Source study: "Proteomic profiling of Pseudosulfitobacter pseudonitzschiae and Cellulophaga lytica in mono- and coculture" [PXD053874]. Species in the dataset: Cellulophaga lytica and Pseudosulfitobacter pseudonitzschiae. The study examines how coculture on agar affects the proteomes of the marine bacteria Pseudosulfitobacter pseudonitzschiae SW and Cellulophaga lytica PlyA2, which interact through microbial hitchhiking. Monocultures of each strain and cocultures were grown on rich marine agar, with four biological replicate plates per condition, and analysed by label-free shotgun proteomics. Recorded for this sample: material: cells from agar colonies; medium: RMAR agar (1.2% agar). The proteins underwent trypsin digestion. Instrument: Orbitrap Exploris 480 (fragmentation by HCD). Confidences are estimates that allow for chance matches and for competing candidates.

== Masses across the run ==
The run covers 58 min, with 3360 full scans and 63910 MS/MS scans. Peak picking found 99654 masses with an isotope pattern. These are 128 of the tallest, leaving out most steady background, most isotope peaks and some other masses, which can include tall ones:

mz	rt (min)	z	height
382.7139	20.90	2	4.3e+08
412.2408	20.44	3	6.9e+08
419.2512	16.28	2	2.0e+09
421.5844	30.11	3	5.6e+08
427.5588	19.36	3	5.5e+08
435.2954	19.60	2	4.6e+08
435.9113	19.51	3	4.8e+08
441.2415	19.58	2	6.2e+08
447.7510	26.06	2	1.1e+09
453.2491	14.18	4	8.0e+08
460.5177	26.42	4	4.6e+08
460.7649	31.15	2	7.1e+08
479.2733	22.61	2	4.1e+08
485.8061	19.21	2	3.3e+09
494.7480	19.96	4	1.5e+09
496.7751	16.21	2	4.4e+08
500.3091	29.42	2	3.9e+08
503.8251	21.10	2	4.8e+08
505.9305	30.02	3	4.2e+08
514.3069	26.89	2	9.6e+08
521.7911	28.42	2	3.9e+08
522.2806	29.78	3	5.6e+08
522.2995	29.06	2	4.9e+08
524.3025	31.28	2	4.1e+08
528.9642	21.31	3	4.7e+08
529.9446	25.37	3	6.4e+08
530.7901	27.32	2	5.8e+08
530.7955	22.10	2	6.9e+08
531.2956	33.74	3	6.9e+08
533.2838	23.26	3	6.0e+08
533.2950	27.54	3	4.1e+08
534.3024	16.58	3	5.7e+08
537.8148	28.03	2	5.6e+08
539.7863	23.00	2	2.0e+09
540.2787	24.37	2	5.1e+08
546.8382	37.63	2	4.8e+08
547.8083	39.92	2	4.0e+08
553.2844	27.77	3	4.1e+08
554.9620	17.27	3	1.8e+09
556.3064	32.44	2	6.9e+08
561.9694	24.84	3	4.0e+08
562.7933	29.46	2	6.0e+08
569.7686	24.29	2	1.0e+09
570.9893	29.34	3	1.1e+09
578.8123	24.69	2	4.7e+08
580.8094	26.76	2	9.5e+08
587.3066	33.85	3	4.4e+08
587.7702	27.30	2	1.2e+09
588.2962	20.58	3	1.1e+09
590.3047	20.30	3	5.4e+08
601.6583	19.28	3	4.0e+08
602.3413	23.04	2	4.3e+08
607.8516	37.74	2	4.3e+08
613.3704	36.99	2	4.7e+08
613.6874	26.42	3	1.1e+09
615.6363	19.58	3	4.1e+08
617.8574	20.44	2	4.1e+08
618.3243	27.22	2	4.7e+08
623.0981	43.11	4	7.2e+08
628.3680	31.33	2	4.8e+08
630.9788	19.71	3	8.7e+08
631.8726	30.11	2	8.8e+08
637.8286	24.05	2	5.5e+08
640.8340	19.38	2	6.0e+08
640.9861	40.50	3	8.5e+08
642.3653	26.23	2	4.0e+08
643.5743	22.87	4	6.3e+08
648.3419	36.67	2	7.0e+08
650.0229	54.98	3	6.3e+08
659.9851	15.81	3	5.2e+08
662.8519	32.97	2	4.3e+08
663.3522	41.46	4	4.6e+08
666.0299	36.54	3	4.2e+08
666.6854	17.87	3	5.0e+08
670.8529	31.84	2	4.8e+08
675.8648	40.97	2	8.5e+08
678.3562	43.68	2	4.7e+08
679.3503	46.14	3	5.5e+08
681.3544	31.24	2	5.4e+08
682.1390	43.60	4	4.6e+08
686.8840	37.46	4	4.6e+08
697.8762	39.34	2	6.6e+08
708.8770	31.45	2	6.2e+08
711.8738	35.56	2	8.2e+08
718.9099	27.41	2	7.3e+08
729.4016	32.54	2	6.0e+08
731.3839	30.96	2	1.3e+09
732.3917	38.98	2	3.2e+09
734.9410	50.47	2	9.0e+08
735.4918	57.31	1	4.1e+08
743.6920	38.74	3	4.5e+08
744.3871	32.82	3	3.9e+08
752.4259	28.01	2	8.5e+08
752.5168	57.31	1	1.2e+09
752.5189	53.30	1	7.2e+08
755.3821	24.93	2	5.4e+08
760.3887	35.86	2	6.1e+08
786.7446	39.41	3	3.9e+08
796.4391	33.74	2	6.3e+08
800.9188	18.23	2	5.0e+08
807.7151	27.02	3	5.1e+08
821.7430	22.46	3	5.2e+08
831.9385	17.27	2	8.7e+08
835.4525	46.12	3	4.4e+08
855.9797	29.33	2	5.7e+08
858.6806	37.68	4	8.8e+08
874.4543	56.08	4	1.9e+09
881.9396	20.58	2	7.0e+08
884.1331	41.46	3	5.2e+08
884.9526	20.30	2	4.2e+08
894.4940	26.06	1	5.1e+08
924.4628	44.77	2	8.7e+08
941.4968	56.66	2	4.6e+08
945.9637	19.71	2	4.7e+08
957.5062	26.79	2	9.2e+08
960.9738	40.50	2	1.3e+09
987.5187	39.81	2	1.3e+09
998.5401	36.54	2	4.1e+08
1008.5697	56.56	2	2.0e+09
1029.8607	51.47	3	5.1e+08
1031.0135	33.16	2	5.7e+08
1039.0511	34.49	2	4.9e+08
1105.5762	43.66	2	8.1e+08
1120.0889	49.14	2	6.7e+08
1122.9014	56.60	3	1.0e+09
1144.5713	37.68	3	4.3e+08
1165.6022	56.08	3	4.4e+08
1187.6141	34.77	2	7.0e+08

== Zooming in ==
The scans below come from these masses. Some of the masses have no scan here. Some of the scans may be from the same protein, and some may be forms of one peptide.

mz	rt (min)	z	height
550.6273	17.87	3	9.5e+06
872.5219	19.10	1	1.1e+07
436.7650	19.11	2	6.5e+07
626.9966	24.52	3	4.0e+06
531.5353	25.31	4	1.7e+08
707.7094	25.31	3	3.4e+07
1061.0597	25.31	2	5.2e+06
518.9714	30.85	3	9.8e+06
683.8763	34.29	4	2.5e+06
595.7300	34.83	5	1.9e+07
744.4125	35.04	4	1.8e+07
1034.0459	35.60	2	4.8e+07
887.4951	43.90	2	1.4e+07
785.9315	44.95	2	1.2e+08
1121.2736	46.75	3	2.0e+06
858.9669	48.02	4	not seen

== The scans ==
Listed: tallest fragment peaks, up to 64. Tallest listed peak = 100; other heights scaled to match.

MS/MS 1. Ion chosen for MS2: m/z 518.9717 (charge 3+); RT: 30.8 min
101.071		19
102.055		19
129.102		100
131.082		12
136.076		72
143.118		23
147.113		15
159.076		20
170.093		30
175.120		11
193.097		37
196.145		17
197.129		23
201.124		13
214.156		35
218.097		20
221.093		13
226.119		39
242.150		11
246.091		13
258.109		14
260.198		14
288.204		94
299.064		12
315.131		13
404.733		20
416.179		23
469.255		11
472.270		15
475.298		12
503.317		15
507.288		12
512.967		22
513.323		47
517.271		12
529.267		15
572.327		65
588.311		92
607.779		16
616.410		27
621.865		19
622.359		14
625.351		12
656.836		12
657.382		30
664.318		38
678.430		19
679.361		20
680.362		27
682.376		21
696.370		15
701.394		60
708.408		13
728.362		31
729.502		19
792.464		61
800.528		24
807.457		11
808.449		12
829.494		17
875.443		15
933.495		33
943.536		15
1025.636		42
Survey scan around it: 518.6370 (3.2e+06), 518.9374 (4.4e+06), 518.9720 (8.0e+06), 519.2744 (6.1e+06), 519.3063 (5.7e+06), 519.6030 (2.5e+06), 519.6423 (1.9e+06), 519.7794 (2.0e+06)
Explained peaks:
mz,ion
175.120,y1+
288.204,y2+
517.271,y4+
588.311,y5+
701.394,y6+
829.494,y7+
943.536,y8+
472.270,y8++
572.327,y10++
621.865,y11++
657.382,y12++
242.150,b2+
708.408,b7-H2O+
475.298,b9-H2O++
625.351,b12-H2O++
682.376,b13-NH3++
101.071,a1+
214.156,a2+
512.967,parent-H2O+++
First choice: QLAVSLNKIANDIR
How sure: very strong
Source protein: Fumarate hydratase class II (fumC, F0RAG1)
Probable co-eluting peptide: TGEQIPQALIDKIK [z=3] - y1+ 147.113, b2+ 159.076, y2+ 260.198, b4+ 416.179, y4+ 503.317, b5+ 529.267, y7+ 800.528, y9+ 1025.636

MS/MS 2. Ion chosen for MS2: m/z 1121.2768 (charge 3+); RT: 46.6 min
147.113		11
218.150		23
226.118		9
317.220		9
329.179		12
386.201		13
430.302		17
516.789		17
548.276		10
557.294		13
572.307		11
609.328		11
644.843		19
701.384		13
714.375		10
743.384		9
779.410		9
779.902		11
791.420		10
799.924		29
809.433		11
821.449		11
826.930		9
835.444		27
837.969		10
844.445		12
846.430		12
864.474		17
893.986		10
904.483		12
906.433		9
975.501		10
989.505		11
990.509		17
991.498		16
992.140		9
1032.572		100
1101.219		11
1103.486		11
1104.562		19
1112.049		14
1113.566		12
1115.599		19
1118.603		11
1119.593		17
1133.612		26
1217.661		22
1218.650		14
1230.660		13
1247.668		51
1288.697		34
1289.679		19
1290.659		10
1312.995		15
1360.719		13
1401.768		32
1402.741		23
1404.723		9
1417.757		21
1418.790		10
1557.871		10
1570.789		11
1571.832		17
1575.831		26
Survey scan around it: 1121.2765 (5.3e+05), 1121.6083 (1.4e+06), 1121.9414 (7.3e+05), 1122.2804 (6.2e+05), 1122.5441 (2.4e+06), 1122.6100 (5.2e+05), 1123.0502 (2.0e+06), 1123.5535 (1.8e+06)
Explained peaks:
mz,ion
147.113,y1+
218.150,y2+
317.220,y3+
430.302,y4+
864.474,y8+
1032.572,y10+
516.789,y10++
1133.612,y11+
1247.668,y12+
1417.757,y14+
1575.831,y16+
837.969,y17++
557.294,b5+
791.420,b7+
904.483,b8+
1104.562,b10+
1217.661,b11+
609.328,b11++
1288.697,b12+
644.843,b12++
1401.768,b13+
701.384,b13++
844.445,b17++
893.986,b18++
1230.660,y12-NH3+
779.410,y16-H2O++
779.902,y16-NH3++
799.924,b16-H2O++
835.444,b17-H2O++
329.179,a3+
1115.599,parent-NH3+++
226.118,PAG internal
386.201,TGLN internal
First choice: LENSLPHLAELALGGTAVGTGLNTPAGYDVLVAK
How sure: very strong
Source protein: Fumarate hydratase class II (fumC, F0RAG1)

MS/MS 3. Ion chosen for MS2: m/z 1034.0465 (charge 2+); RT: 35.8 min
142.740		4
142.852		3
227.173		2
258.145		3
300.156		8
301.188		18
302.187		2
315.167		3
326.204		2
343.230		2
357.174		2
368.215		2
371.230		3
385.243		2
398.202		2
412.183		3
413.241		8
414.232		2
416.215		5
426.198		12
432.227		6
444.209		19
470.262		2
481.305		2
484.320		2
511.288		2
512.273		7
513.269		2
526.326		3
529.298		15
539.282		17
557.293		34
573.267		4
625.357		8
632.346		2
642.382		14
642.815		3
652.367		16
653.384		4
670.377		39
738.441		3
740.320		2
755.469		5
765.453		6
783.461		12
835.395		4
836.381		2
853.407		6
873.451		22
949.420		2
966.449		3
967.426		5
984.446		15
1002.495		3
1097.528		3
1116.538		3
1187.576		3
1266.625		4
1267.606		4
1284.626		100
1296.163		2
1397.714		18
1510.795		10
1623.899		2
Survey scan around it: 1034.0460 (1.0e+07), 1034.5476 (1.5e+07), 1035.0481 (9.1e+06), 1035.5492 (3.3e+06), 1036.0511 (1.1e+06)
Explained peaks:
mz,ion
301.188,y3+
432.227,y4+
632.346,y6+
873.451,y9+
1002.495,y10+
1116.538,y11+
1187.576,y12+
1284.626,y13+
642.815,y13++
1397.714,y14+
1510.795,y15+
258.145,b3+
315.167,b4+
444.209,b5+
557.293,b6+
670.377,b7+
783.461,b8+
1266.625,y13-H2O+
1267.606,y13-NH3+
426.198,b5-H2O+
539.282,b6-H2O+
652.367,b7-H2O+
765.453,b8-H2O+
416.215,a5+
529.298,a6+
642.382,a7+
755.469,a8+
300.156,IGE internal
412.183,PANE internal
413.241,IGEI internal
573.267,PGSSIM internal
First choice: SGIGEIIIPANEPGSSIMPGK
How sure: very strong
Source protein: Fumarate hydratase class II (fumC, F0RAG1)

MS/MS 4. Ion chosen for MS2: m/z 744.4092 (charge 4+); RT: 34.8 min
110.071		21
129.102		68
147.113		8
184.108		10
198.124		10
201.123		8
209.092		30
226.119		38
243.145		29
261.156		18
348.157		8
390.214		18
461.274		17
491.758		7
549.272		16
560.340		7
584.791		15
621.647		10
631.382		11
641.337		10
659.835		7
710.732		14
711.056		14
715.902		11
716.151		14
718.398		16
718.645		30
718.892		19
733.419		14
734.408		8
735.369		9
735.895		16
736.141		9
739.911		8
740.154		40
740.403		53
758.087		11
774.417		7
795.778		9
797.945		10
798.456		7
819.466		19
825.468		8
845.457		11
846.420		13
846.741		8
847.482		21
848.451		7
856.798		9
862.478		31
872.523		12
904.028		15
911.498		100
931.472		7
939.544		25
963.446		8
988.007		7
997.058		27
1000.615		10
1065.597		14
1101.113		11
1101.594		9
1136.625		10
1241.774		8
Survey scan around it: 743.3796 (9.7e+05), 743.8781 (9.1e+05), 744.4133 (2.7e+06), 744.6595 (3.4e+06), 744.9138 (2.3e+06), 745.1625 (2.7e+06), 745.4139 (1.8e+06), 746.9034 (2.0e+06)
Explained peaks:
mz,ion
147.113,y1+
261.156,y2+
461.274,y4+
560.340,y5+
631.382,y6+
872.523,y8+
1000.615,y9+
1241.774,y12+
733.419,y14++
797.945,y15++
847.482,y16++
904.028,y17++
939.544,y18++
997.058,y19++
1065.597,y20++
710.732,y20+++
1101.113,y21++
734.408,y21+++
1136.625,y22++
758.087,y22+++
795.778,y23+++
819.466,y24+++
862.478,y25+++
911.498,y26+++
715.902,y27++++
243.145,b2+
390.214,b3+
774.417,b7+
845.457,b8+
491.758,b9++
549.272,b10++
584.791,b11++
641.337,b12++
931.472,b18++
988.007,b19++
129.102,y1-H2O+
226.119,b2-NH3+
739.911,parent-H2O++++
740.154,parent-NH3++++
201.123,SL internal
348.157,FEA internal
110.071,imm H
716.151,y27++++ iso1
740.403,parent-NH3++++ iso1
First choice: NKFEALAAHDAIVESHGALKQLAVSLNK
How sure: very strong
Source protein: Fumarate hydratase class II (fumC, F0RAG1)

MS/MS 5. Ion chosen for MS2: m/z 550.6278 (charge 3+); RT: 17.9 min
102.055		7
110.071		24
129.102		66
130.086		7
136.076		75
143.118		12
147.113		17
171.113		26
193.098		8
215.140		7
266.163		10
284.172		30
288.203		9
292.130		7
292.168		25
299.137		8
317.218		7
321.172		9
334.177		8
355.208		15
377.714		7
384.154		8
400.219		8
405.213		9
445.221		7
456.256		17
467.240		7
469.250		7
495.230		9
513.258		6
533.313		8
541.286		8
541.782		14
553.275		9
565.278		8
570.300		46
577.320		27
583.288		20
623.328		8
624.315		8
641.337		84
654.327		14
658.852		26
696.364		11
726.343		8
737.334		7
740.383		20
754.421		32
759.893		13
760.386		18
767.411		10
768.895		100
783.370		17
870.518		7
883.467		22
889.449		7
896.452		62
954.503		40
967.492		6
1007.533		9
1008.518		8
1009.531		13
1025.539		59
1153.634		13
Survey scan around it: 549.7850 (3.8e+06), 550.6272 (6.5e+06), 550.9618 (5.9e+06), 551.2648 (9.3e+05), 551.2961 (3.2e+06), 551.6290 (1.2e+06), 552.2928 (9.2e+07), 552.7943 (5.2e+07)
Explained peaks:
mz,ion
147.113,y1+
284.172,y2+
355.208,y3+
456.256,y4+
570.300,y5+
641.337,y6+
321.172,y6++
754.421,y7+
377.714,y7++
883.467,y8+
954.503,y9+
1025.539,y10+
1153.634,y11+
577.320,y11++
658.852,y12++
740.383,y13++
768.895,y14++
171.113,b2+
334.177,b3+
767.411,b7+
896.452,b8+
1009.531,b9+
129.102,y1-H2O+
130.086,y1-NH3+
266.163,y2-H2O+
553.275,y5-NH3+
623.328,y6-H2O+
624.315,y6-NH3+
1007.533,y10-H2O+
1008.518,y10-NH3+
759.893,y14-H2O++
760.386,y14-NH3++
143.118,a2+
292.168,YK internal
384.154,GYY internal
400.219,KAAE internal
102.055,imm E
110.071,imm H
136.076,imm Y
First choice: IGYYKAAEIANTAHK
How sure: very strong
Source protein: Fumarate hydratase class II (fumC, F0RAG1)

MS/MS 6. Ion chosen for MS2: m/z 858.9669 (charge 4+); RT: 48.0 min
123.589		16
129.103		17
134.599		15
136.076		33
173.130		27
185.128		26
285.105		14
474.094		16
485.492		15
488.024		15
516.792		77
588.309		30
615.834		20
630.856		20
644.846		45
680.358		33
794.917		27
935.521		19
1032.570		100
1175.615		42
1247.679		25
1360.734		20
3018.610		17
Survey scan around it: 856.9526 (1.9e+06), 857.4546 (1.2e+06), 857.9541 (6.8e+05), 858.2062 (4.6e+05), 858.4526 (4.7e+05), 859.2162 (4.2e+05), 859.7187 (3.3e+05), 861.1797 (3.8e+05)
Against scan 2, this peptide measures about 71.03 Da heavier. Recurring here: scan 2's y10+, y10++ and y12+. Moved by the same mass, divided by the ion's charge: that scan's b10+ to 1175.615 (b11+ here), b11++ to 644.846 (b12++ here), b12++ to 680.358 (b13++ here), y8+ to 935.521 (y9+ here).
Explained peaks:
mz,ion
935.521,y9+
1032.570,y10+
516.792,y10++
1247.679,y12+
1360.734,y13+
185.128,b2+
1175.615,b11+
588.309,b11++
644.846,b12++
680.358,b13++
129.103,y1-H2O+
136.076,imm Y
First choice: ALENSLPHLAELALGGTAVGTGLNTPAGYDVLVAK
How sure: weak
Source protein: Fumarate hydratase class II (fumC, F0RAG1), if the peptide is right

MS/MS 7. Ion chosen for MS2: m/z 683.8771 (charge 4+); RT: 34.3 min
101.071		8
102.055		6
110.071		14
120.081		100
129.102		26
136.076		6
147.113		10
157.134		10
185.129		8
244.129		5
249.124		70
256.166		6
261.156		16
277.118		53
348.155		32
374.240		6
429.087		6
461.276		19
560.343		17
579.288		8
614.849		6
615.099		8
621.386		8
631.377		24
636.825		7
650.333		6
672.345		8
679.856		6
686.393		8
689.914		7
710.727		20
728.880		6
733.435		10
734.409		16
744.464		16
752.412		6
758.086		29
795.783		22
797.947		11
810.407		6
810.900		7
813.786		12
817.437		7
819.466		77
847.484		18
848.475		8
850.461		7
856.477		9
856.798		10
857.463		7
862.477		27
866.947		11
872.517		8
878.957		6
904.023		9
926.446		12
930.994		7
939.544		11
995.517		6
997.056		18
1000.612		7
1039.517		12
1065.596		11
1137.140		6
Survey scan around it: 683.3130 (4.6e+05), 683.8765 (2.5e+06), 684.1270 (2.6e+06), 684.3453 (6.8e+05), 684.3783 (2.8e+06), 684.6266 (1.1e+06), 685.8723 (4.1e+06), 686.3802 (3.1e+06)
Relative to scan 4, this peptide measures about 242.13 Da lighter. Recurring here: scan 4's y18++, y19++, y20++, y20+++, y21+++, y23+++, y24+++ and y25+++. Shifted by that mass, divided by the ion's charge: scan 4's b18++ to 810.407 (b16++ here), b19++ to 866.947 (b17++ here).
Explained peaks:
mz,ion
147.113,y1+
261.156,y2+
374.240,y3+
461.276,y4+
560.343,y5+
631.377,y6+
744.464,y7+
872.517,y8+
1000.612,y9+
621.386,y12++
689.914,y13++
733.435,y14++
797.947,y15++
847.484,y16++
904.023,y17++
939.544,y18++
997.056,y19++
1065.596,y20++
710.727,y20+++
734.409,y21+++
795.783,y23+++
819.466,y24+++
614.849,y24++++
862.477,y25+++
277.118,b2+
348.155,b3+
926.446,b9+
1039.517,b10+
810.407,b16++
866.947,b17++
930.994,b18++
758.086,b22+++
129.102,y1-H2O+
244.129,y2-NH3+
249.124,a2+
157.134,AL-CO internal
185.129,AL internal
256.166,ALA internal
101.071,imm Q
102.055,imm E
110.071,imm H
120.081,imm F
615.099,y24++++ iso1
First choice: FEALAAHDAIVESHGALKQLAVSLNK
How sure: very strong
Source protein: Fumarate hydratase class II (fumC, F0RAG1)

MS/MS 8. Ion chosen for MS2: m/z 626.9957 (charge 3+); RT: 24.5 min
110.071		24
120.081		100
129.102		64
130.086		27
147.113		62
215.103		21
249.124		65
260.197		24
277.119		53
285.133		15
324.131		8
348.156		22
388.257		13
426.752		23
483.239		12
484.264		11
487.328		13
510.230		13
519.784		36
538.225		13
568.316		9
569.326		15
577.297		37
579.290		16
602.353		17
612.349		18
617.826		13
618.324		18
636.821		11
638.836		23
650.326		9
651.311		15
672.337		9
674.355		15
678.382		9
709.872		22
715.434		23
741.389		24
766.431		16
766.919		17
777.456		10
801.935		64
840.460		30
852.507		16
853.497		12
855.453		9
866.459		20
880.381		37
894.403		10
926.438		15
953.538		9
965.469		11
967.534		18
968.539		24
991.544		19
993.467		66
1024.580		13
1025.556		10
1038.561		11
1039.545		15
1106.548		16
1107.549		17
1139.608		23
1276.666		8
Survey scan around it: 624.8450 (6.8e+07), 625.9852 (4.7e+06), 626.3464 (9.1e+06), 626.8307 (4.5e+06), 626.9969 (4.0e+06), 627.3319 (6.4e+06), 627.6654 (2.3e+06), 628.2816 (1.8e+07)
Against scan 7, the neutral mass is about 853.51 Da lighter. The peaks in common include that scan's b2+, b3+, b9+ and y1+. Moved by the same mass, divided by the ion's charge: scan 7's y20++ to 638.836 (y12++ here).
Explained peaks:
mz,ion
147.113,y1+
260.197,y2+
388.257,y4+
612.349,y6+
741.389,y7+
840.460,y8+
953.538,y9+
1024.580,y10+
1139.608,y11+
1276.666,y12+
638.836,y12++
674.355,y13++
709.872,y14++
801.935,y16++
866.459,y17++
277.119,b2+
348.156,b3+
926.438,b9+
129.102,y1-H2O+
130.086,y1-NH3+
249.124,a2+
324.131,AHD internal
110.071,imm H
120.081,imm F
First choice: FEALAAHDAIVESHGALK
How sure: very strong
Source protein: Fumarate hydratase class II (fumC, F0RAG1)
Probable co-eluting peptide: VDADHIDNLIK [z=2] - b2+ 215.103, y4+ 487.328, b5+ 538.225, y5+ 602.353, b6+ 651.311, y6+ 715.434, b8+ 880.381, b9+ 993.467, y9+ 1038.561, b10+ 1106.548

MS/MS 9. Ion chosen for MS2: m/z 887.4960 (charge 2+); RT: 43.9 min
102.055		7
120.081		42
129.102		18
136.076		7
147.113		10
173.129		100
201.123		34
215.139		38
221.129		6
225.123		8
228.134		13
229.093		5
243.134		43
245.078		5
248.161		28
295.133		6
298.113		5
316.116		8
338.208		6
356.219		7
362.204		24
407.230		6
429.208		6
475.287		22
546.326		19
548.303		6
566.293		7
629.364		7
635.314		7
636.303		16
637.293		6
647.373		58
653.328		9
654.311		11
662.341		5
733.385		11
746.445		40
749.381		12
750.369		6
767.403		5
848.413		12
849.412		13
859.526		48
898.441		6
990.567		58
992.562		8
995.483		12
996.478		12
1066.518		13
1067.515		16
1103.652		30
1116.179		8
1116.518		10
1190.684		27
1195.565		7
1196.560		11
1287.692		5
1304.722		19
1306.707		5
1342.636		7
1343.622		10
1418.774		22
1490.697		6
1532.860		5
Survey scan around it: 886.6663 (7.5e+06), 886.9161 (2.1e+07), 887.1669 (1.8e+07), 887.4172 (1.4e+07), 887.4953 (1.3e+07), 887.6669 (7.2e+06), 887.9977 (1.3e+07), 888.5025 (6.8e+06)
Explained peaks:
mz,ion
147.113,y1+
248.161,y2+
362.204,y3+
475.287,y4+
546.326,y5+
647.373,y6+
746.445,y7+
859.526,y8+
990.567,y9+
1103.652,y10+
1190.684,y11+
1304.722,y12+
1418.774,y13+
243.134,b2+
356.219,b3+
129.102,y1-H2O+
629.364,y6-H2O+
1287.692,y12-NH3+
225.123,b2-H2O+
338.208,b3-H2O+
566.293,b5-H2O+
653.328,b6-H2O+
654.311,b6-NH3+
898.441,b8-NH3+
102.055,a1+
215.139,a2+
173.129,SL-CO internal
201.123,SL internal
228.134,LN internal
229.093,NN internal
429.208,LNNS internal
First choice: ELLNNSLMLVTALNTK
How sure: very strong
Source protein: Fumarate hydratase class II (fumC, F0RAG1)

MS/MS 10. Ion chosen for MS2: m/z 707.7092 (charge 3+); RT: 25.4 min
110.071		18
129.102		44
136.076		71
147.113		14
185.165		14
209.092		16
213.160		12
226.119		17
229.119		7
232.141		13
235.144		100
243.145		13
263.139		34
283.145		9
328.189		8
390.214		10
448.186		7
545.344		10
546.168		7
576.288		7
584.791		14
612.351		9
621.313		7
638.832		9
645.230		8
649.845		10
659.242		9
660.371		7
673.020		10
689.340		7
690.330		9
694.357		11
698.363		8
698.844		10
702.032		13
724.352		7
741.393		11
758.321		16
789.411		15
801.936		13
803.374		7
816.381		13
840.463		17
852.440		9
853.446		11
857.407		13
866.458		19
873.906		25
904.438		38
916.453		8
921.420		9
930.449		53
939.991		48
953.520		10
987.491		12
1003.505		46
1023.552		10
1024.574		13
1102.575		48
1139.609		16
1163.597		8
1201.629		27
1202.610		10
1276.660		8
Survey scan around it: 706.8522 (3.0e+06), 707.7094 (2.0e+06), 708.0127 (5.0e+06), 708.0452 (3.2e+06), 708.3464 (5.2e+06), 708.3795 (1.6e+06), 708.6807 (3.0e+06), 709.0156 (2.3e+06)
Against scan 8, this peptide measures about 242.14 Da heavier. The peaks in common include scan 8's y7+, y8+, y10+, y11+, y12+, y12++, y16++ and y17++.
Explained peaks:
mz,ion
147.113,y1+
612.351,y6+
741.393,y7+
840.463,y8+
1024.574,y10+
1139.609,y11+
1276.660,y12+
638.832,y12++
801.936,y16++
866.458,y17++
939.991,y18++
243.145,b2+
390.214,b3+
584.791,b11++
129.102,y1-H2O+
226.119,b2-NH3+
576.288,b11-NH3++
702.032,parent-NH3+++
110.071,imm H
First choice: NKFEALAAHDAIVESHGALK
How sure: very strong
Source protein: Fumarate hydratase class II (fumC, F0RAG1)

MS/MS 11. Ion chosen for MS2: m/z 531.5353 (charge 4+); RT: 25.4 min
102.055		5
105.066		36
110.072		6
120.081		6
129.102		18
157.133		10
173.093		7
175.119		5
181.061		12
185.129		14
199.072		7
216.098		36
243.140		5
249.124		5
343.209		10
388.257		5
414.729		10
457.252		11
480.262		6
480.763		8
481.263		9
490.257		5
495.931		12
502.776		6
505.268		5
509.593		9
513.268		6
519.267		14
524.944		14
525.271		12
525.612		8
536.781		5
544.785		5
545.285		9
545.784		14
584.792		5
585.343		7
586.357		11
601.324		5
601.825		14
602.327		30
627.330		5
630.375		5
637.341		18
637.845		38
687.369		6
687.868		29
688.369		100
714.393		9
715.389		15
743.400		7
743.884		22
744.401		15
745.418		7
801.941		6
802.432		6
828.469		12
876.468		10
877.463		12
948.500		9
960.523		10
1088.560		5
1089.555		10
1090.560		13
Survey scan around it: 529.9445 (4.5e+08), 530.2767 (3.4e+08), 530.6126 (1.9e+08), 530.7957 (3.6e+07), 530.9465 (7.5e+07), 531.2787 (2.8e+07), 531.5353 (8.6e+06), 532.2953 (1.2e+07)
Explained peaks:
mz,ion
388.257,y4+
801.941,y16++
584.792,b11++
129.102,y1-H2O+
102.055,imm E
110.072,imm H
120.081,imm F
First choice: NKFEALAAHDAIVESHGALK with an M+2 precursor
How sure: very weak
Source protein: Fumarate hydratase class II (fumC, F0RAG1), if the peptide is right

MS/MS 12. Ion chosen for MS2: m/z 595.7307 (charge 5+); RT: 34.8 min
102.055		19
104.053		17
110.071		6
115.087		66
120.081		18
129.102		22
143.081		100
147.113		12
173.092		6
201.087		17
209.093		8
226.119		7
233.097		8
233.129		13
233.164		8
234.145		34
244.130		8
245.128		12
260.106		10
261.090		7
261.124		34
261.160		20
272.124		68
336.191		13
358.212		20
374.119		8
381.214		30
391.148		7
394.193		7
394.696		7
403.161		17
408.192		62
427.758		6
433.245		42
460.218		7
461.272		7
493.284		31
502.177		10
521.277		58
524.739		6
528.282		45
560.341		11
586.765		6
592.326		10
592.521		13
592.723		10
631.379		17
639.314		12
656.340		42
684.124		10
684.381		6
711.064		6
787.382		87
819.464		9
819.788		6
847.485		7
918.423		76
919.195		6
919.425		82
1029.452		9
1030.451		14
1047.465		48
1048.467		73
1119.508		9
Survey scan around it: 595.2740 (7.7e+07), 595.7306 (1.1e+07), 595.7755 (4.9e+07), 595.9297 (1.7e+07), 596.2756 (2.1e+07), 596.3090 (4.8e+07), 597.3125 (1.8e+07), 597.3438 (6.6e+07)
The same neutral mass as scan 4, in a different charge state and at about the same time. Recurring here: scan 4's y1+, y2+, y4+, y5+, y6+, y16++ and y24+++.
Explained peaks:
mz,ion
147.113,y1+
261.160,y2+
461.272,y4+
560.341,y5+
631.379,y6+
847.485,y16++
819.464,y24+++
129.102,y1-H2O+
244.130,y2-NH3+
427.758,y8-H2O++
226.119,b2-NH3+
592.326,parent-NH3^5
102.055,imm E
110.071,imm H
120.081,imm F
592.521,parent-NH3^5 iso1
592.723,parent-NH3^5 iso2
First choice: NKFEALAAHDAIVESHGALKQLAVSLNK
How sure: strong
Source protein: Fumarate hydratase class II (fumC, F0RAG1)
Probable co-eluting peptide: AAEMMQFFSK [z=2] - b2+ 143.081, y2+ 234.145, b3+ 272.124, y3+ 381.214, y4+ 528.282, y5+ 656.340, y6+ 787.382, y7+ 918.423, y8+ 1047.465

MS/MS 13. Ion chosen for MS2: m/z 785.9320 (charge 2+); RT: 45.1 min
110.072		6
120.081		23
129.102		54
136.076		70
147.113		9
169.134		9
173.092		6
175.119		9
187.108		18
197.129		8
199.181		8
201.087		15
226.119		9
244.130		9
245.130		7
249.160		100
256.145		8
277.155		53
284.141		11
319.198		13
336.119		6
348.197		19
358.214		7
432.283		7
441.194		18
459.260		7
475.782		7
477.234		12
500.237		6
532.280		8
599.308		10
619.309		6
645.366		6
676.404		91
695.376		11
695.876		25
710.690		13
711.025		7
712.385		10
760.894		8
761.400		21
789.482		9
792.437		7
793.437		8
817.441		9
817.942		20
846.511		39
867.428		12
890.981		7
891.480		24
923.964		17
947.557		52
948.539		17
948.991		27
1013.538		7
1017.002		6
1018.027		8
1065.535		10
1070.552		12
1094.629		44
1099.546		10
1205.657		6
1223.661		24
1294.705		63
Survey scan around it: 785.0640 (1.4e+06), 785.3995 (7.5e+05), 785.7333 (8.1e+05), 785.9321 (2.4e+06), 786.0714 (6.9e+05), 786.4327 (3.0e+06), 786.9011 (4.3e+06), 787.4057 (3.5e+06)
Explained peaks:
mz,ion
147.113,y1+
319.198,y3+
432.283,y4+
676.404,y6+
789.482,y7+
846.511,y8+
947.557,y9+
1094.629,y10+
1223.661,y11+
1294.705,y12+
277.155,b2+
348.197,b3+
477.234,b4+
129.102,y1-H2O+
1205.657,y11-H2O+
249.160,a2+
173.092,TA internal
201.087,AE internal
245.130,PF internal
358.214,LPF internal
459.260,PFIT internal
120.081,imm F
136.076,imm Y
First choice: YIAEFTGLPFITAK
How sure: very strong
Source protein: Fumarate hydratase class II (fumC, F0RAG1)

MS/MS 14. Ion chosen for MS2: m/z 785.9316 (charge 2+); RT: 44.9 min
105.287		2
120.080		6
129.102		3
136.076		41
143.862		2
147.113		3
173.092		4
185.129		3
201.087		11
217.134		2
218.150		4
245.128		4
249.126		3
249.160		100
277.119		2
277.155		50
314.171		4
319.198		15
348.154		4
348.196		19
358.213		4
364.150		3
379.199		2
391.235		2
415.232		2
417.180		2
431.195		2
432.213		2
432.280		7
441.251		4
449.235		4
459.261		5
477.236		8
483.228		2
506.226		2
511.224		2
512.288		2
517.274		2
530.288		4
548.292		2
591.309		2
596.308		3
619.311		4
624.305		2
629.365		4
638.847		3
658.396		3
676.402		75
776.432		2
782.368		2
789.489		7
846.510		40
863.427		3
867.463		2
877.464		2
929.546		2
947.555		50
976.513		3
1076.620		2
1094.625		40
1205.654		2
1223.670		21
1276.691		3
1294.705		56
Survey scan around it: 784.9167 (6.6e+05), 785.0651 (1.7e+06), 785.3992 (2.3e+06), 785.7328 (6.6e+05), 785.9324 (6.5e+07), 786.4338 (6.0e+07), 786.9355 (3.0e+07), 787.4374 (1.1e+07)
Same precursor as scan 13 and at about the same time. Recurring here: scan 13's y4+, y6+, y7+, y8+, y9+, y10+, y11+ and y12+.
Explained peaks:
mz,ion
147.113,y1+
218.150,y2+
319.198,y3+
432.280,y4+
676.402,y6+
789.489,y7+
846.510,y8+
947.555,y9+
1094.625,y10+
1223.670,y11+
1294.705,y12+
277.155,b2+
348.196,b3+
477.236,b4+
624.305,b5+
782.368,b7+
129.102,y1-H2O+
658.396,y6-H2O+
929.546,y9-H2O+
1076.620,y10-H2O+
1205.654,y11-H2O+
1276.691,y12-H2O+
638.847,y12-H2O++
249.160,a2+
596.308,a5+
173.092,TA internal
185.129,IA internal
201.087,AE internal
217.134,PF-CO internal
245.128,PF internal
277.119,EF internal
314.171,IAE internal
348.154,AEF internal
358.213,LPF internal
415.232,GLPF internal
459.261,PFIT internal
120.080,imm F
136.076,imm Y
First choice: YIAEFTGLPFITAK
How sure: very strong
Source protein: Fumarate hydratase class II (fumC, F0RAG1)

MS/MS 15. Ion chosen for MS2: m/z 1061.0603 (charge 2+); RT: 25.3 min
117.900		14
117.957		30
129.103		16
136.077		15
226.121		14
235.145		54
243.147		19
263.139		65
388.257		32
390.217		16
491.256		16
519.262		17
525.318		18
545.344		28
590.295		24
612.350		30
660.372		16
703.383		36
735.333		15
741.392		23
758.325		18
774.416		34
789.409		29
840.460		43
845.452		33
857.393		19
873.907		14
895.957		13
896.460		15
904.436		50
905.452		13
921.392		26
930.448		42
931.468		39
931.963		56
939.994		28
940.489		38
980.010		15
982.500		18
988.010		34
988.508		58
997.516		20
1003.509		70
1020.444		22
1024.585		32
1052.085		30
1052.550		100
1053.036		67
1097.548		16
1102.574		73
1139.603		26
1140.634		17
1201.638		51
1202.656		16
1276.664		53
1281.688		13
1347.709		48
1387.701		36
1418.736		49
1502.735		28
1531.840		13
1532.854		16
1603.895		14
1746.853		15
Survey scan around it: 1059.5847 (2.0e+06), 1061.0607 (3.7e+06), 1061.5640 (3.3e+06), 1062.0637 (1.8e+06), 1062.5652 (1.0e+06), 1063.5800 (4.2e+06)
The same neutral mass as scan 10, in a different charge state and at about the same time. The peaks in common include that scan's b3+, y6+, y7+, y8+, y10+, y11+, y12+ and y18++.
Explained peaks:
mz,ion
388.257,y4+
525.318,y5+
612.350,y6+
741.392,y7+
840.460,y8+
1024.585,y10+
1139.603,y11+
1276.664,y12+
1347.709,y13+
1418.736,y14+
1531.840,y15+
939.994,y18++
243.147,b2+
390.217,b3+
519.262,b4+
590.295,b5+
703.383,b6+
774.416,b7+
845.452,b8+
1097.548,b10+
895.957,b17++
931.468,b18++
988.010,b19++
129.103,y1-H2O+
226.121,b2-NH3+
1052.550,parent-NH3++
896.460,b17++ iso1
931.963,b18++ iso1
940.489,y18++ iso1
988.508,b19++ iso1
1532.854,y15+ iso1
First choice: NKFEALAAHDAIVESHGALK
How sure: very strong
Source protein: Fumarate hydratase class II (fumC, F0RAG1)

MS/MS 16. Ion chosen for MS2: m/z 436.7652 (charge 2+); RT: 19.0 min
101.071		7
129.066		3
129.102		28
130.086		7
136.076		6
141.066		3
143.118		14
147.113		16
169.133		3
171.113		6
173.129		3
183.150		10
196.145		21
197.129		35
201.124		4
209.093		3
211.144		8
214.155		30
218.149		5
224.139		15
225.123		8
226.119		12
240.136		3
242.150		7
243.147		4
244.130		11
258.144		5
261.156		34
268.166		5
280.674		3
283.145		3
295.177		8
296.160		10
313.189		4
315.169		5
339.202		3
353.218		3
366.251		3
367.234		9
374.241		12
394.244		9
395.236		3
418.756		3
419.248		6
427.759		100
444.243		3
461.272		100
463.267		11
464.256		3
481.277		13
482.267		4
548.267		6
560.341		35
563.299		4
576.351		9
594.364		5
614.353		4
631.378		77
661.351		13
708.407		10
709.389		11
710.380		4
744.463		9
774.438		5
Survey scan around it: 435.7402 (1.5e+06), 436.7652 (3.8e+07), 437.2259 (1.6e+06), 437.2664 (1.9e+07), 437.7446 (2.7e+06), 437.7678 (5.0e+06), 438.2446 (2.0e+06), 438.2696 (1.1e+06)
Relative to scan 1, this peptide measures about 682.38 Da lighter. Recurring here: that scan's b2+. Moved by the same mass, divided by the ion's charge: that scan's y7+ to 147.113 (y1+ here), y8+ to 261.156 (y2+ here), y11++ to 280.674 (y5++ here).
Explained peaks:
mz,ion
147.113,y1+
261.156,y2+
374.241,y3+
461.272,y4+
560.341,y5+
280.674,y5++
631.378,y6+
744.463,y7+
242.150,b2+
313.189,b3+
129.102,y1-H2O+
130.086,y1-NH3+
243.147,y2-H2O+
244.130,y2-NH3+
444.243,y4-NH3+
614.353,y6-NH3+
224.139,b2-H2O+
225.123,b2-NH3+
295.177,b3-H2O+
296.160,b3-NH3+
394.244,b4-H2O+
481.277,b5-H2O+
594.364,b6-H2O+
708.407,b7-H2O+
709.389,b7-NH3+
101.071,a1+
214.155,a2+
427.759,parent-H2O++
143.118,AV-CO internal
171.113,AV internal
173.129,SL-CO internal
201.124,SL internal
240.136,AVS-H2O internal
258.144,AVS internal
315.169,SLN internal
First choice: QLAVSLNK
How sure: very strong
Source protein: Fumarate hydratase class II (fumC, F0RAG1)

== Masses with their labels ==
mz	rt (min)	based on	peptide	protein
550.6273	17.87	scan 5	IGYYKAAEIANTAHK	fumC
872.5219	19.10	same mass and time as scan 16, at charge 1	QLAVSLNK	fumC
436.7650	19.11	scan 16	QLAVSLNK	fumC
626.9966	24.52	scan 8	FEALAAHDAIVESHGALK	fumC
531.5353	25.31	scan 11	NKFEALAAHDAIVESHGALK with an M+2 precursor (only a guess)	fumC, if the peptide is right
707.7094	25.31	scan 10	NKFEALAAHDAIVESHGALK	fumC
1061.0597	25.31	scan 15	NKFEALAAHDAIVESHGALK	fumC
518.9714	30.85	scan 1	QLAVSLNKIANDIR	fumC
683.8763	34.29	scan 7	FEALAAHDAIVESHGALKQLAVSLNK	fumC
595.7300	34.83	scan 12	NKFEALAAHDAIVESHGALKQLAVSLNK	fumC
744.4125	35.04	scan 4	NKFEALAAHDAIVESHGALKQLAVSLNK	fumC
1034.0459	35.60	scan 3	SGIGEIIIPANEPGSSIMPGK	fumC
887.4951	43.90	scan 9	ELLNNSLMLVTALNTK	fumC
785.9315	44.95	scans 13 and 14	YIAEFTGLPFITAK	fumC
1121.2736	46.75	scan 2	LENSLPHLAELALGGTAVGTGLNTPAGYDVLVAK	fumC
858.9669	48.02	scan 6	ALENSLPHLAELALGGTAVGTGLNTPAGYDVLVAK (uncertain)	fumC, if the peptide is right

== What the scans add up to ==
- Scans 1, 2, 3, 4, 5, 7, 8, 9, 10, 12, 13, 14, 15 and 16: 11 peptides of Fumarate hydratase class II (fumC, F0RAG1). These scans cover residues 216-297, 305-325 and 401-431 of its 465 residues. Scans 6 and 11 may belong here too.